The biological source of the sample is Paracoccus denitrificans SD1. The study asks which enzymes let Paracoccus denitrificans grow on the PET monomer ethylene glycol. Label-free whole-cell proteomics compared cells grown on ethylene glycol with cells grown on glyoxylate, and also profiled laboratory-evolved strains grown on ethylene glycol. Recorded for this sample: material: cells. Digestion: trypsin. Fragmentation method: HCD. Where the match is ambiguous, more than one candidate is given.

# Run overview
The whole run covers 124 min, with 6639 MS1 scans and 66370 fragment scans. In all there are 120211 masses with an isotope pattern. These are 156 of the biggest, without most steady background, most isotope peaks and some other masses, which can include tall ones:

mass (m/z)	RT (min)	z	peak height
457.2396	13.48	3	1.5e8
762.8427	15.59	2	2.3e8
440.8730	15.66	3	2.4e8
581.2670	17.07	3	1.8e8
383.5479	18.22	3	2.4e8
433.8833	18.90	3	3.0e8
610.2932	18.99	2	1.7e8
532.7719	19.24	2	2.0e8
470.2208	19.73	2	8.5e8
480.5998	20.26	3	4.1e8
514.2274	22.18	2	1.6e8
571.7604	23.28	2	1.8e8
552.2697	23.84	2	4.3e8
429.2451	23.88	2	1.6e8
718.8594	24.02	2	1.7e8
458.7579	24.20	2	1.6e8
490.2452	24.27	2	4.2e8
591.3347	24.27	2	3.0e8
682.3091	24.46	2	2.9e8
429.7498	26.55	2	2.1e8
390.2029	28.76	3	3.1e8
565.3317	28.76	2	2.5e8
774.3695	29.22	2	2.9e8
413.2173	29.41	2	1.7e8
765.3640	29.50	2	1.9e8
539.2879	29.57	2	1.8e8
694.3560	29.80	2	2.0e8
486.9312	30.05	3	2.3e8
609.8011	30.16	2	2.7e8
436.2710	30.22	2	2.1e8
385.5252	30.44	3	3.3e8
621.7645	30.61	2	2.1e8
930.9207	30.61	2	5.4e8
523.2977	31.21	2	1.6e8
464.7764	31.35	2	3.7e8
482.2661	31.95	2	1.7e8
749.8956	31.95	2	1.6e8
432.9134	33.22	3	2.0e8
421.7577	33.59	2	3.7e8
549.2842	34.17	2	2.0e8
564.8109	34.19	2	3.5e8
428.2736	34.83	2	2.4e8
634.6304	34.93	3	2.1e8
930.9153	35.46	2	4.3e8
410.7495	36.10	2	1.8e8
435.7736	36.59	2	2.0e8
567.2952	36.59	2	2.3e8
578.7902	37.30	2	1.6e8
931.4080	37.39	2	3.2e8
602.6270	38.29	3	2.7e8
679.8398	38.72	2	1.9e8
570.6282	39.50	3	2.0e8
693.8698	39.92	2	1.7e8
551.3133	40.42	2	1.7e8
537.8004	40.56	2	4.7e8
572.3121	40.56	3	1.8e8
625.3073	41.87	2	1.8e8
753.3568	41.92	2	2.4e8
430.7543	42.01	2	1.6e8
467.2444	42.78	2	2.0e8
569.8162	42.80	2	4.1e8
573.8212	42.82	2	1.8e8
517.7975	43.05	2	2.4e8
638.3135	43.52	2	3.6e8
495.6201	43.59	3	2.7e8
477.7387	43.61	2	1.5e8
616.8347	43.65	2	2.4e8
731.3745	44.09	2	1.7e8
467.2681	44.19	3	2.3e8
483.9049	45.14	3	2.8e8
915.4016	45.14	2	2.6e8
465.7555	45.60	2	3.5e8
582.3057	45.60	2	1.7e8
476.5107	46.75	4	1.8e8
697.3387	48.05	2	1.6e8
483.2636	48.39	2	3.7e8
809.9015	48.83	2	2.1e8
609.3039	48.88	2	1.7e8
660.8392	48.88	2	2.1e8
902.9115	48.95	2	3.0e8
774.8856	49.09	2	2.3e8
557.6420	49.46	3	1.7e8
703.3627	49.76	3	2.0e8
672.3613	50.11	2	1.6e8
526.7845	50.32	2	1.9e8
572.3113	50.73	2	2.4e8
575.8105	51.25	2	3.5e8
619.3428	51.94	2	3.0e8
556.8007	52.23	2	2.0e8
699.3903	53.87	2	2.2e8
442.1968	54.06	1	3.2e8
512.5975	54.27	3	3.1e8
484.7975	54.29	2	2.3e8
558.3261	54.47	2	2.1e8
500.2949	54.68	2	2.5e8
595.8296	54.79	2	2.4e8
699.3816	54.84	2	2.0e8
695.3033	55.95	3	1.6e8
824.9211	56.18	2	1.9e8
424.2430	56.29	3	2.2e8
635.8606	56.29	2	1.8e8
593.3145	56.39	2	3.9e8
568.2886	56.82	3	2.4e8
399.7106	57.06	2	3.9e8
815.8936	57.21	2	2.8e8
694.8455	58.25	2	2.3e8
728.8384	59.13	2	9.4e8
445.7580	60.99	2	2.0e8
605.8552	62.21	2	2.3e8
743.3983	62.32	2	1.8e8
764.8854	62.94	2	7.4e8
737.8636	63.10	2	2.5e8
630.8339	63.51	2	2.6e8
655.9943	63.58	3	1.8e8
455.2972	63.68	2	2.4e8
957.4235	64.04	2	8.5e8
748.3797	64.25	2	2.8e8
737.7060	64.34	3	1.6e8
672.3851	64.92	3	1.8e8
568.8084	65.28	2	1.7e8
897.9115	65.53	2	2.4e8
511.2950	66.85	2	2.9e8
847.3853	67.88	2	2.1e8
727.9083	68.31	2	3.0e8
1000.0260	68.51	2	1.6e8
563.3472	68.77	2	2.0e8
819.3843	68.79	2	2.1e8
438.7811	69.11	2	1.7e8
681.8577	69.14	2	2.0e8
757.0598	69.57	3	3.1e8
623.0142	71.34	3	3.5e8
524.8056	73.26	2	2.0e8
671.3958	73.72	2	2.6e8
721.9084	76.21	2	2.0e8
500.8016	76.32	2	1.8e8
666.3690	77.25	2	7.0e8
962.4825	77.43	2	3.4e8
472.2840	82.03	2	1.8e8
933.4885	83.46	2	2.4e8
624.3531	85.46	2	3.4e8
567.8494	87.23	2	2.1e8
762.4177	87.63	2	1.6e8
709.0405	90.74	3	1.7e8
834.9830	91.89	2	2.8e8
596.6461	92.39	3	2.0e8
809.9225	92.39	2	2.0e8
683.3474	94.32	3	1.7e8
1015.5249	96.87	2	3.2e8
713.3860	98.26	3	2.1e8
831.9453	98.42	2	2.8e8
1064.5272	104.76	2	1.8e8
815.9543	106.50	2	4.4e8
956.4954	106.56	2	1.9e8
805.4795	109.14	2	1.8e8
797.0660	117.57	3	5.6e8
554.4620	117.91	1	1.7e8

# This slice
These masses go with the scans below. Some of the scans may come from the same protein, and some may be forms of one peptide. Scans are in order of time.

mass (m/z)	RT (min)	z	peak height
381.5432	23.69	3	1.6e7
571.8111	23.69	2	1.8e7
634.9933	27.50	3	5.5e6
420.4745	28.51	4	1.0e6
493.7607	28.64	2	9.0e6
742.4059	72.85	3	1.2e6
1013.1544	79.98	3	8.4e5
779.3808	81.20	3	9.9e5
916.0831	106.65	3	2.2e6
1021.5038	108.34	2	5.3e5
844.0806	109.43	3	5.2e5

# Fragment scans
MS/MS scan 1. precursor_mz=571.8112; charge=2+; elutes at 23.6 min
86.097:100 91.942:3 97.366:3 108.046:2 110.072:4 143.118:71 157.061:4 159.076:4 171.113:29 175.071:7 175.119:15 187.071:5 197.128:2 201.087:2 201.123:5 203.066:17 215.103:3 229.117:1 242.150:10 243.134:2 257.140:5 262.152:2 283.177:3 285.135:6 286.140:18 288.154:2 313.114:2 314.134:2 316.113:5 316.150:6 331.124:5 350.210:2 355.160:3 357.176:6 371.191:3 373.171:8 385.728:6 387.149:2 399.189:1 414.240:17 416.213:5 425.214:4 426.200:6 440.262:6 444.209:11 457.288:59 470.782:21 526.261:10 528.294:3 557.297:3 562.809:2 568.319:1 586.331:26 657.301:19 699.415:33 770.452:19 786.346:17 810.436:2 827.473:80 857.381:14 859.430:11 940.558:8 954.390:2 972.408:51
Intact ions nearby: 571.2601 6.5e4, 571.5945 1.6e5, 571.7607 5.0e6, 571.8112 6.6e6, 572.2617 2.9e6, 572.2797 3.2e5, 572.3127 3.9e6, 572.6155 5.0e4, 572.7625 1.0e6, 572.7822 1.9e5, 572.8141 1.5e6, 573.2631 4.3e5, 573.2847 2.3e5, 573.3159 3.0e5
Explained peaks: {"immonium L/I": 86.097, "a2": 175.071, "y1": 175.119, "internal-DI-CO": 201.123, "b2": 203.066, "internal-DI": 229.117, "internal-IGA": 242.150, "internal-LE": 243.134, "internal-PGK": 283.177, "a3": 288.154, "b3": 316.150, "y6++": 350.210, "b4-H2O": 355.160, "internal-GALE": 371.191, "b4": 373.171, "y7++": 385.728, "y8++": 414.240, "a5": 416.213, "b5-H2O": 426.200, "y4-NH3": 440.262, "b5": 444.209, "y4": 457.288, "y9++": 470.782, "y10++": 528.294, "b6": 557.297, "prec-H2O++": 562.809, "y5-H2O": 568.319, "y5": 586.331, "y6": 699.415, "y7": 770.452, "y8": 827.473, "y9": 940.558}
Top candidate: SDIGALEPGKR (0.99)
From: Amidohydrolase (Pden_3916, A1B8Y8)
Probable co-eluting peptide: AVDAEMTYSR, charge 2, m/z 571.76; its peaks: b2 171.113, y2 262.152, b3 286.140, b4 357.176, y3 425.214, y4 526.261, y5 657.301, y6 786.346, y7 857.381, y8 972.408

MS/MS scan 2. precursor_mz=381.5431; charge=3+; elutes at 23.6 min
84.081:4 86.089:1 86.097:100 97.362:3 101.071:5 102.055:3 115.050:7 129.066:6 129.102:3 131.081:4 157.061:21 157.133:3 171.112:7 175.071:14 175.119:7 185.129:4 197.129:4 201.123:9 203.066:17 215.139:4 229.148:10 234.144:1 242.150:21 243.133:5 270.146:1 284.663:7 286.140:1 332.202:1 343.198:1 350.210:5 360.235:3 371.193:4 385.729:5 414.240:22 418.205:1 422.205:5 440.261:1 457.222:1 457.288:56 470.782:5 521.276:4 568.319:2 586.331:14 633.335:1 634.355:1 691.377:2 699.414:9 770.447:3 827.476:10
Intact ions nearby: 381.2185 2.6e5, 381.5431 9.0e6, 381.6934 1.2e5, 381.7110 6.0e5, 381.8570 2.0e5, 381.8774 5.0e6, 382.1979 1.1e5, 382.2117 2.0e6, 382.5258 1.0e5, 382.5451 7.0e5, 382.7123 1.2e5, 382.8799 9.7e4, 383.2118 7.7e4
Same neutral mass as scan 1, in a different charge state and at about the same time. Shared peaks include that scan's y5, y6, y6++, y7, y7++, y8, y8++ and y9++.
Explained peaks: {"immonium K-NH3": 84.081, "immonium L/I": 86.097, "internal-GA-CO": 101.071, "immonium E": 102.055, "internal-GA": 129.066, "internal-AL-CO": 157.133, "internal-IG": 171.112, "a2": 175.071, "y1": 175.119, "internal-AL": 185.129, "b2": 203.066, "internal-LE-CO": 215.139, "y4++": 229.148, "internal-IGA": 242.150, "internal-LE": 243.133, "y5-H2O++": 284.663, "internal-DIG": 286.140, "y6++": 350.210, "y3": 360.235, "internal-GALE": 371.193, "y7++": 385.729, "y8++": 414.240, "y4-NH3": 440.261, "y4": 457.288, "y9++": 470.782, "y5-H2O": 568.319, "y5": 586.331, "y6": 699.414, "y7": 770.447, "y8": 827.476}
Top candidate: SDIGALEPGKR (0.99)
From: Amidohydrolase (Pden_3916, A1B8Y8)

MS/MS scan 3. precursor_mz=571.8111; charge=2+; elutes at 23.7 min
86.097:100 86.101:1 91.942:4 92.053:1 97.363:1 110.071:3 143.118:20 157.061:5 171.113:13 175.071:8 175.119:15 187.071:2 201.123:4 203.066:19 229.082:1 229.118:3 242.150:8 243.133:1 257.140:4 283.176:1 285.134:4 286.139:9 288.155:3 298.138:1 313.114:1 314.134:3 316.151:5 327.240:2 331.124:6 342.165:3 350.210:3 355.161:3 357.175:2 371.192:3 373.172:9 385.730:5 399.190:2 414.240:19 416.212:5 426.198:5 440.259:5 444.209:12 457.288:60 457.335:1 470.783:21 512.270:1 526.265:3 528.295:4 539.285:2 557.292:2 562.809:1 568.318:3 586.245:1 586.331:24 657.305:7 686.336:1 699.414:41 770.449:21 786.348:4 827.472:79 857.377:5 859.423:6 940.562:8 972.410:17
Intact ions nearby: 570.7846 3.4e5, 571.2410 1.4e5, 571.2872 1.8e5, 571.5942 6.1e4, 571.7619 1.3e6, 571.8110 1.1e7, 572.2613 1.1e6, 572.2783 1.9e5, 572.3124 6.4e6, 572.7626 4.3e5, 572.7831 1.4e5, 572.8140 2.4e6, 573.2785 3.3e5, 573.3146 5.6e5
Same neutral mass as scan 2, in a different charge state and at about the same time. The peaks in common include that scan's y5, y6, y6++, y7, y7++, y8, y8++ and y9++.
Explained peaks: {"immonium L/I": 86.097, "a2": 175.071, "y1": 175.119, "internal-DI-CO": 201.123, "b2": 203.066, "internal-DI": 229.118, "internal-IGA": 242.150, "internal-LE": 243.133, "internal-PGK": 283.176, "a3": 288.155, "b3-H2O": 298.138, "b3": 316.151, "y6++": 350.210, "b4-H2O": 355.161, "internal-GALE": 371.192, "b4": 373.172, "y7++": 385.730, "y8++": 414.240, "a5": 416.212, "b5-H2O": 426.198, "y4-NH3": 440.259, "b5": 444.209, "y4": 457.288, "y9++": 470.783, "y10++": 528.295, "b6-H2O": 539.285, "b6": 557.292, "prec-H2O++": 562.809, "y5-H2O": 568.318, "y5": 586.331, "b7": 686.336, "y6": 699.414, "y7": 770.449, "y8": 827.472, "y9": 940.562}
Top candidate: SDIGALEPGKR (0.99)
From: Amidohydrolase (Pden_3916, A1B8Y8)
Probable co-eluting peptide: AVDAEMTYSR, charge 2, m/z 571.76; its peaks: b2 171.113, b3 286.139, b4 357.175, y4 526.265, y5 657.305, y6 786.348, y7 857.377, y8 972.410

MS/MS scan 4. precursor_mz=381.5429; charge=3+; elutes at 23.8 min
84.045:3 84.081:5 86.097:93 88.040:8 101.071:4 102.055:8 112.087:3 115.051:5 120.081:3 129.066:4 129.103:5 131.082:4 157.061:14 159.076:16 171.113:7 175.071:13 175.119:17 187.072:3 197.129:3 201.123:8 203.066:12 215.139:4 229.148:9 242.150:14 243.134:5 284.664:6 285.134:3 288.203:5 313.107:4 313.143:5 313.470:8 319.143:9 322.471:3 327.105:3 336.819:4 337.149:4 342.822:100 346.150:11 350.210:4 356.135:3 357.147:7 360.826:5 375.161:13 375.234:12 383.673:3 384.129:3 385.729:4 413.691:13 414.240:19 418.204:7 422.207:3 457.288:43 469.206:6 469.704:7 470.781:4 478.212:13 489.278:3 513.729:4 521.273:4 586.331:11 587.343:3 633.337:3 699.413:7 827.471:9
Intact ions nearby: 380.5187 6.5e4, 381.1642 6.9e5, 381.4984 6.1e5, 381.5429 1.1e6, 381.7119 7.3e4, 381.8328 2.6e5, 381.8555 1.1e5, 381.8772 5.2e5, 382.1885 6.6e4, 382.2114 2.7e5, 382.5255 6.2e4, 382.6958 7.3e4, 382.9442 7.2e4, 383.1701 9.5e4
Same precursor as scan 2 and at about the same time. The peaks in common include that scan's y4++, y5, y6, y6++, y7++, y8, y8++ and y9++.
Explained peaks: {"immonium E-H2O": 84.045, "immonium K-NH3": 84.081, "immonium L/I": 86.097, "immonium D": 88.040, "immonium E": 102.055, "immonium R-NH3": 112.087, "a2": 175.071, "y1": 175.119, "b2": 203.066, "y4++": 229.148, "internal-IGA": 242.150, "y5-H2O++": 284.664, "y6++": 350.210, "y7++": 385.729, "y8++": 414.240, "y4": 457.288, "y9++": 470.781, "y5": 586.331, "y6": 699.413, "y8": 827.471}
Top candidate: SDIGALEPGKR (0.99)
From: Amidohydrolase (Pden_3916, A1B8Y8)

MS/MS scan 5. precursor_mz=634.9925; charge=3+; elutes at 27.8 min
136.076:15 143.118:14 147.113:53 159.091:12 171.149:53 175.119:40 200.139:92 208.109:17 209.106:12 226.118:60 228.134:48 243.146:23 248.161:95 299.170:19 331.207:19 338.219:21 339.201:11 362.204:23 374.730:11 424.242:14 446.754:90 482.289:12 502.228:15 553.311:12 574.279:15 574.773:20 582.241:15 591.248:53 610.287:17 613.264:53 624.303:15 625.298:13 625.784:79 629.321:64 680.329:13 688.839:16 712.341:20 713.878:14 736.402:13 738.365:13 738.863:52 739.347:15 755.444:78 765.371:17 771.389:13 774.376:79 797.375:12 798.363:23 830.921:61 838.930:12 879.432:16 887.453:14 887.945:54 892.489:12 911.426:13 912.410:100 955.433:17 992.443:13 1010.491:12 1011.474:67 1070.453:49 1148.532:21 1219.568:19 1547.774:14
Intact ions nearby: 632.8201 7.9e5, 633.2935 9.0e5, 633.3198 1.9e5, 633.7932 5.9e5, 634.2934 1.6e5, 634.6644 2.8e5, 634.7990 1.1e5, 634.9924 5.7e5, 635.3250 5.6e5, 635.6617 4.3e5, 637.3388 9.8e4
Explained peaks: no ion series assigned
Top candidate: unknown
Some peaks fit a peptide that may have been co-isolated: KNIATGVAHVNSSFNNTK, charge 3, m/z 634.66; its peaks: y1 147.113, b2 243.146, y2 248.161, y3 362.204, b8 755.444, y7 797.375, y8 911.426, y9 1010.491

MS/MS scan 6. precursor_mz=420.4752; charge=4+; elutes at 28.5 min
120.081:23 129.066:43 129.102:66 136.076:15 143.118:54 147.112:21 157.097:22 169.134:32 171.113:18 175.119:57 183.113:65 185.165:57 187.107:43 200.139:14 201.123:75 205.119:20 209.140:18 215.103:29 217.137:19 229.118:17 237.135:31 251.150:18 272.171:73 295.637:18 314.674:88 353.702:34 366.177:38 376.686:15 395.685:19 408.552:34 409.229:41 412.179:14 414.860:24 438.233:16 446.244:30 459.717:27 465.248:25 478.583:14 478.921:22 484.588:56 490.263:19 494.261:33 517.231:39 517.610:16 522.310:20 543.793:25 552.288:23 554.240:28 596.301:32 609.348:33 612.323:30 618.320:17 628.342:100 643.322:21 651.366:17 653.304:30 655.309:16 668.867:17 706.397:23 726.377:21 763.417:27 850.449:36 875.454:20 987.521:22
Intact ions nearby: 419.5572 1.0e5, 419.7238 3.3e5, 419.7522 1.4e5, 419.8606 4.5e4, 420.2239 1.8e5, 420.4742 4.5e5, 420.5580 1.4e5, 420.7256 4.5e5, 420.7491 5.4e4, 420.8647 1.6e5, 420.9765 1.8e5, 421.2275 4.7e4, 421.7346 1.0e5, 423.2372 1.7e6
Explained peaks: {"b2": 129.066, "y1": 175.119, "a3": 200.139, "y3++": 205.119, "y2": 272.171, "y6++": 353.702, "internal-DLH": 366.177, "y11+++": 408.552, "y3": 409.229, "b5-H2O": 438.233, "y12+++": 446.244, "internal-VDLH": 465.248, "y13+++": 484.588, "y9++": 494.261, "y14+++": 517.610, "y4": 522.310, "y10++": 543.793, "y5": 609.348, "y11++": 612.323, "y12++": 668.867, "y6": 706.397, "y13++": 726.377, "y7": 763.417, "y8": 850.449, "y9": 987.521}
Top candidate: GAVDLHVHSGPSLHPR (0.99)
From: Cytosolic protein (Pden_3484, A1B7R0)

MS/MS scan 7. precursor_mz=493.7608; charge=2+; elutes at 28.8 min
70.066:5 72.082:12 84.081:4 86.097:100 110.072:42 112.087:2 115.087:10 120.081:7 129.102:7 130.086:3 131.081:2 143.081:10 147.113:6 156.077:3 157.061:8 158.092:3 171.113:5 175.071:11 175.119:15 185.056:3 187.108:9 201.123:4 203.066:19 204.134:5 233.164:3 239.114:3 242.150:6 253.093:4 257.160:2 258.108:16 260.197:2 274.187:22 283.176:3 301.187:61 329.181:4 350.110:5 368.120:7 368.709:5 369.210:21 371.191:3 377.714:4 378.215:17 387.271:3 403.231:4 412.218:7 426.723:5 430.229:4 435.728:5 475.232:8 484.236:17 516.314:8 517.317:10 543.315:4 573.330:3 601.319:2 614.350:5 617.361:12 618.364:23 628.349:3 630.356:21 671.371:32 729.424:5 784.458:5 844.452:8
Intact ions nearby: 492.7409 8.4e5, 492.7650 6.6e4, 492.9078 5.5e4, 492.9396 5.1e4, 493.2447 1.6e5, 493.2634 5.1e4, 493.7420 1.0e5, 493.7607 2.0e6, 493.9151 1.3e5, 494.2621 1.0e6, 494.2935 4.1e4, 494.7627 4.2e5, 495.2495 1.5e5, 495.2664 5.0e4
Compared with scan 4, the neutral mass is about 156.10 Da lighter. Recurring here: that scan's b2. Moved by the same mass: that scan's y4 to 301.187 (y3 here), y5 to 430.229 (y4 here), y6 to 543.315 (y5 here), y8 to 671.371 (y7 here).
Explained peaks: {"immonium P": 70.066, "immonium K-NH3": 84.081, "immonium L/I": 86.097, "y1-H2O": 129.102, "y1-NH3": 130.086, "y1": 147.113, "internal-IG": 171.113, "a2": 175.071, "b2-H2O": 185.056, "y2-NH3": 187.108, "b2": 203.066, "y2": 204.134, "internal-IGA": 242.150, "y3-H2O": 283.176, "y3": 301.187, "internal-GALE": 371.191, "y4-H2O": 412.218, "y4": 430.229, "y5": 543.315, "y6": 614.350, "y7": 671.371, "y8": 784.458}
Top candidate: SDIGALEPGK (0.99)
From: Amidohydrolase (Pden_3916, A1B8Y8)
Probable co-eluting peptide: AADVGADIVR, charge 2, m/z 493.77; its peaks: b2 143.081, y1 175.119, b3 258.108, y2 274.187, y3 387.271, y6 630.356, y7 729.424, y8 844.452

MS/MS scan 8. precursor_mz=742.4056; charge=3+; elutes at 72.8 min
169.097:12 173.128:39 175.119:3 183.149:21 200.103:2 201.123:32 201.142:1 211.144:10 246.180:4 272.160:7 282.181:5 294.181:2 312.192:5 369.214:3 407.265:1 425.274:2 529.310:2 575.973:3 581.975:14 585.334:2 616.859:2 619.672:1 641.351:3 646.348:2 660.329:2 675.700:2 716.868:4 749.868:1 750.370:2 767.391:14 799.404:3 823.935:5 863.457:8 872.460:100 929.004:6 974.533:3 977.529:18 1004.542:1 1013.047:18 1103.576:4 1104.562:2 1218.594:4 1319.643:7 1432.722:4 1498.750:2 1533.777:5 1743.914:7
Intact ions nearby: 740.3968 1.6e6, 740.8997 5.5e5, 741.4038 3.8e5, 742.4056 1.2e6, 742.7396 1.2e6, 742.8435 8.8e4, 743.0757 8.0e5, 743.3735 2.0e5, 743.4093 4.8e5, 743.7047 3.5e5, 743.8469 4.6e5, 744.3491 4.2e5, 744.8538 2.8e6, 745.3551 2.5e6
Explained peaks: {"internal-AP": 169.097, "a2": 173.128, "internal-PI-CO": 183.149, "b2": 201.123, "internal-PI": 211.144, "y2": 246.180, "b3": 272.160, "internal-API": 282.181, "internal-PLT-H2O": 294.181, "internal-PLT": 312.192, "b4": 369.214, "internal-IPLT": 425.274, "internal-PLTLTD": 641.351, "y5": 646.348, "y12++": 660.329, "y19+++": 675.700, "y13++": 716.868, "y14++": 767.391, "y15++": 823.935, "y16-H2O++": 863.457, "y16++": 872.460, "y17++": 929.004, "y9": 974.533, "y18++": 977.529, "y19-NH3++": 1004.542, "y19++": 1013.047, "y10": 1103.576, "y11": 1218.594, "y12": 1319.643, "y13": 1432.722, "y14": 1533.777, "y16": 1743.914}
Top candidate: TVAPIPLTLTDETGAVRDEVK (0.99)
From: Cytosolic protein (Pden_3484, A1B7R0)

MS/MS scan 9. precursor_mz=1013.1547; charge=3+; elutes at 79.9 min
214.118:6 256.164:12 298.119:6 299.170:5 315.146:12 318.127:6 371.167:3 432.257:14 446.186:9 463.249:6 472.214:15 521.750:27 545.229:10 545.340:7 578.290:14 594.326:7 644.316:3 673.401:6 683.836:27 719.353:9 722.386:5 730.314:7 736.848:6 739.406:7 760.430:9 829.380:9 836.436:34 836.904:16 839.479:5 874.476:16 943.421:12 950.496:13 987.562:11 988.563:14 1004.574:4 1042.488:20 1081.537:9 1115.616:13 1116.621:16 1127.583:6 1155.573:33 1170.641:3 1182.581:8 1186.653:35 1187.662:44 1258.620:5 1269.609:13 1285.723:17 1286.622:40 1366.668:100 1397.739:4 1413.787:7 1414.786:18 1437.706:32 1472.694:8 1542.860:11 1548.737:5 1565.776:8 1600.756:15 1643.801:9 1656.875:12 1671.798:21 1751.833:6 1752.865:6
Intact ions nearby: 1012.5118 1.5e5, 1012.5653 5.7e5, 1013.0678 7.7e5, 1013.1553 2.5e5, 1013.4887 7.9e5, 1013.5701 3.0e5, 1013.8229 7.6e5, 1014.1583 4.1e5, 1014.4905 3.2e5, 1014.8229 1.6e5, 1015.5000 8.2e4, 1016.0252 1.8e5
Explained peaks: no ion series assigned
Top candidate: none found

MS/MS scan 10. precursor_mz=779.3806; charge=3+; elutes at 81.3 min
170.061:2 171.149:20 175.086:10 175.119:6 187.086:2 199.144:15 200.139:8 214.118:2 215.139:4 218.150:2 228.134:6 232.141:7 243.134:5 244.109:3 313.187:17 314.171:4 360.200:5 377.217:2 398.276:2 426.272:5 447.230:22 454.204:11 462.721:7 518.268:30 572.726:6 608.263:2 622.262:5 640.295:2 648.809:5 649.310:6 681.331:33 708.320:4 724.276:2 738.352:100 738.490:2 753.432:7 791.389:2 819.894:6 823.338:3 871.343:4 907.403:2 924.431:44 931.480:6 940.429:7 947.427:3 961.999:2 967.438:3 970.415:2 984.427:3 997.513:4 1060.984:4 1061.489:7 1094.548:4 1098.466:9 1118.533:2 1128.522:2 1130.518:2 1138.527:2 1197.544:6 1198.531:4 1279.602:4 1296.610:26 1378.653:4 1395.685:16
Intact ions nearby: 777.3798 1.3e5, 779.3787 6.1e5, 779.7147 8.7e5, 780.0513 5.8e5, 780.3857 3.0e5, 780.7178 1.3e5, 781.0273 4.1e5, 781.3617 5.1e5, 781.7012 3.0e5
Explained peaks: no ion series assigned
Top candidate: no reliable match

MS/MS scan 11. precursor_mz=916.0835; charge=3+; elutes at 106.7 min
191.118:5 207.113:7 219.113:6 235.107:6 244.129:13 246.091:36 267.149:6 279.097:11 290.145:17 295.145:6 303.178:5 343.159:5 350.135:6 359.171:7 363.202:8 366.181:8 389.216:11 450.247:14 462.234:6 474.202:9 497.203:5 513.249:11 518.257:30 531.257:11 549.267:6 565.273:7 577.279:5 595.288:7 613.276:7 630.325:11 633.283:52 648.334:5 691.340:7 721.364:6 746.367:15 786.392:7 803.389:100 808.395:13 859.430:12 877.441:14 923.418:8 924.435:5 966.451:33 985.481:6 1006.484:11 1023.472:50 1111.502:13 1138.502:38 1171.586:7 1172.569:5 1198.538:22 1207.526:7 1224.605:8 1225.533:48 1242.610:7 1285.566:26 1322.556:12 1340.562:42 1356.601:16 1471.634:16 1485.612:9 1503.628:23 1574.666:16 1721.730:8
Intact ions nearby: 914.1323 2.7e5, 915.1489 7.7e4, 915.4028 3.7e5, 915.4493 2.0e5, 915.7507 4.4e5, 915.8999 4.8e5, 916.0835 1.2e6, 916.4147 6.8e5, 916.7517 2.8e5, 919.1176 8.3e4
Explained peaks: no ion series assigned
Top candidate: no confident match

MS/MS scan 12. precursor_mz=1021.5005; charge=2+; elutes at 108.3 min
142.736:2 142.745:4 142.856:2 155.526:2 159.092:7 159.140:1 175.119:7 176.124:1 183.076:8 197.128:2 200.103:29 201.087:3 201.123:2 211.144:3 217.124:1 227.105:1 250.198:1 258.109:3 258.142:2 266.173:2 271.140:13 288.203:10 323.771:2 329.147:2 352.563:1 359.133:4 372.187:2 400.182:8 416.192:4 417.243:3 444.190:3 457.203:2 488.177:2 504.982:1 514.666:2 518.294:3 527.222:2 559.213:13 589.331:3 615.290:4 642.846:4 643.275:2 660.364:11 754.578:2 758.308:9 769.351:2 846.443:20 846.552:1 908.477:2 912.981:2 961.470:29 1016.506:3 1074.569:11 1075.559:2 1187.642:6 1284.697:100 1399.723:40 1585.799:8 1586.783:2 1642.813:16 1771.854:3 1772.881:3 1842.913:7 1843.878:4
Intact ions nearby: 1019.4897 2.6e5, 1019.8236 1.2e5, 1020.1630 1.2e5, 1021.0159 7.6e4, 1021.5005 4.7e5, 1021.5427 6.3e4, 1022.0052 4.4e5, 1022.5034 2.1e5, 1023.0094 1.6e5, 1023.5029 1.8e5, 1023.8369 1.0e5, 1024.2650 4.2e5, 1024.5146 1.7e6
Explained peaks: {"immonium W": 159.092, "y1": 175.119, "y1 iso1": 176.124, "b2-NH3": 183.076, "b2": 200.103, "internal-AE": 201.087, "internal-PL": 211.144, "internal-AEG": 258.109, "b3": 271.140, "y2": 288.203, "internal-QAE": 329.147, "internal-GWD": 359.133, "a4": 372.187, "b4": 400.182, "y3": 417.243, "internal-AEGW": 444.190, "b5": 457.203, "internal-EGWD": 488.177, "y4": 518.294, "y5": 589.331, "a6": 615.290, "y11++": 642.846, "b6": 643.275, "y6": 660.364, "b7": 758.308, "y7": 846.443, "y8": 961.470, "y9": 1074.569, "y10": 1187.642, "y11": 1284.697, "y12": 1399.723, "y13": 1585.799, "y14": 1642.813, "y15": 1771.854, "y16": 1842.913}
Top candidate: AQAEGWDPLIDWAATELR (0.99)
From: ATP12 ATPase (Pden_0792, A1B060)

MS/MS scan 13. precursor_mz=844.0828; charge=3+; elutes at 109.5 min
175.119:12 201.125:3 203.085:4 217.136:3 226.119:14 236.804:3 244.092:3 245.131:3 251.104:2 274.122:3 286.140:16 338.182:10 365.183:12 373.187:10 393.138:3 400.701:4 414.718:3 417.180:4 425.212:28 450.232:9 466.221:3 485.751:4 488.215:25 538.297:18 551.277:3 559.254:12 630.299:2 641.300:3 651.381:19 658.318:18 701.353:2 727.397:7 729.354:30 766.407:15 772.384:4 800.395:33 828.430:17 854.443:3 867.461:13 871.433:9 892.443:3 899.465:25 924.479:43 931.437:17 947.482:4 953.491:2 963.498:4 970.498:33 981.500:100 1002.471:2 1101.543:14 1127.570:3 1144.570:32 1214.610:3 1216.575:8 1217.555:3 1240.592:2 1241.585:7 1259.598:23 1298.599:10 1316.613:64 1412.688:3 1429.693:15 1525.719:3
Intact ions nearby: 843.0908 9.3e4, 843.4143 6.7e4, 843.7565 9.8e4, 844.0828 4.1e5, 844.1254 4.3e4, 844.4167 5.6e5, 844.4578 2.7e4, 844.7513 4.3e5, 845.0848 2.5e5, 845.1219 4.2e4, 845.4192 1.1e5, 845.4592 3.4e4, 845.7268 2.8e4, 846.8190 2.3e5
Explained peaks: {"y1": 175.119, "internal-LS": 201.125, "internal-AM": 203.085, "internal-ML-CO": 217.136, "internal-PQ": 226.119, "internal-ML": 245.131, "internal-SY": 251.104, "internal-AAM": 274.122, "internal-DAV": 286.140, "y2": 338.182, "internal-PQF": 373.187, "internal-GDYG": 393.138, "internal-MLGD": 417.180, "y3": 425.212, "internal-PQFD": 488.215, "y4": 538.297, "internal-PQFDA": 559.254, "y11++": 630.299, "b6-NH3": 641.300, "y5": 651.381, "b6": 658.318, "b7": 729.354, "y6": 766.407, "b8": 828.430, "y7": 867.461, "y17-H2O++": 892.443, "b9": 899.465, "y8": 924.479, "y9-H2O": 963.498, "b10": 970.498, "y9": 981.500, "b11": 1101.543, "y10": 1144.570, "b12": 1214.610, "y11-H2O": 1241.585, "y11": 1259.598, "y12-H2O": 1298.599, "y12": 1316.613, "y13-NH3": 1412.688, "y13": 1429.693}
Top candidate: VAPQFDAVAAMLGDYGGTDLLSYR (0.99)
From: ATP12 ATPase (Pden_0792, A1B060)

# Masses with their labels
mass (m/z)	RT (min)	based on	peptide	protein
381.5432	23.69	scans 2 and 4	SDIGALEPGKR	Amidohydrolase (A1B8Y8)
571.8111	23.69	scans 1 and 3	SDIGALEPGKR	Amidohydrolase (A1B8Y8)
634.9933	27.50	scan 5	unassigned	-
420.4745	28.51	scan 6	GAVDLHVHSGPSLHPR	Cytosolic protein (A1B7R0)
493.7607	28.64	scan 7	SDIGALEPGK	Amidohydrolase (A1B8Y8)
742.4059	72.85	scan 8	TVAPIPLTLTDETGAVRDEVK	Cytosolic protein (A1B7R0)
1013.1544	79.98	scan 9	unassigned	-
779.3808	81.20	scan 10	unassigned	-
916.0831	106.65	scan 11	unassigned	-
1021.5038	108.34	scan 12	AQAEGWDPLIDWAATELR	ATP12 ATPase (A1B060)
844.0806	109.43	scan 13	VAPQFDAVAAMLGDYGGTDLLSYR	ATP12 ATPase (A1B060)

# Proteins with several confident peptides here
- Scans 1, 2, 3, 4 and 7: 2 peptides of Amidohydrolase (Pden_3916, A1B8Y8). These scans cover residues 369-379 of its 447 residues.
- Scans 6 and 8: 2 peptides of Cytosolic protein (Pden_3484, A1B7R0). These scans cover residues 14-29 and 132-152 of its 299 residues.
- Scans 12 and 13: 2 peptides of ATP12 ATPase (Pden_0792, A1B060). These scans cover residues 79-102 and 112-129 of its 236 residues.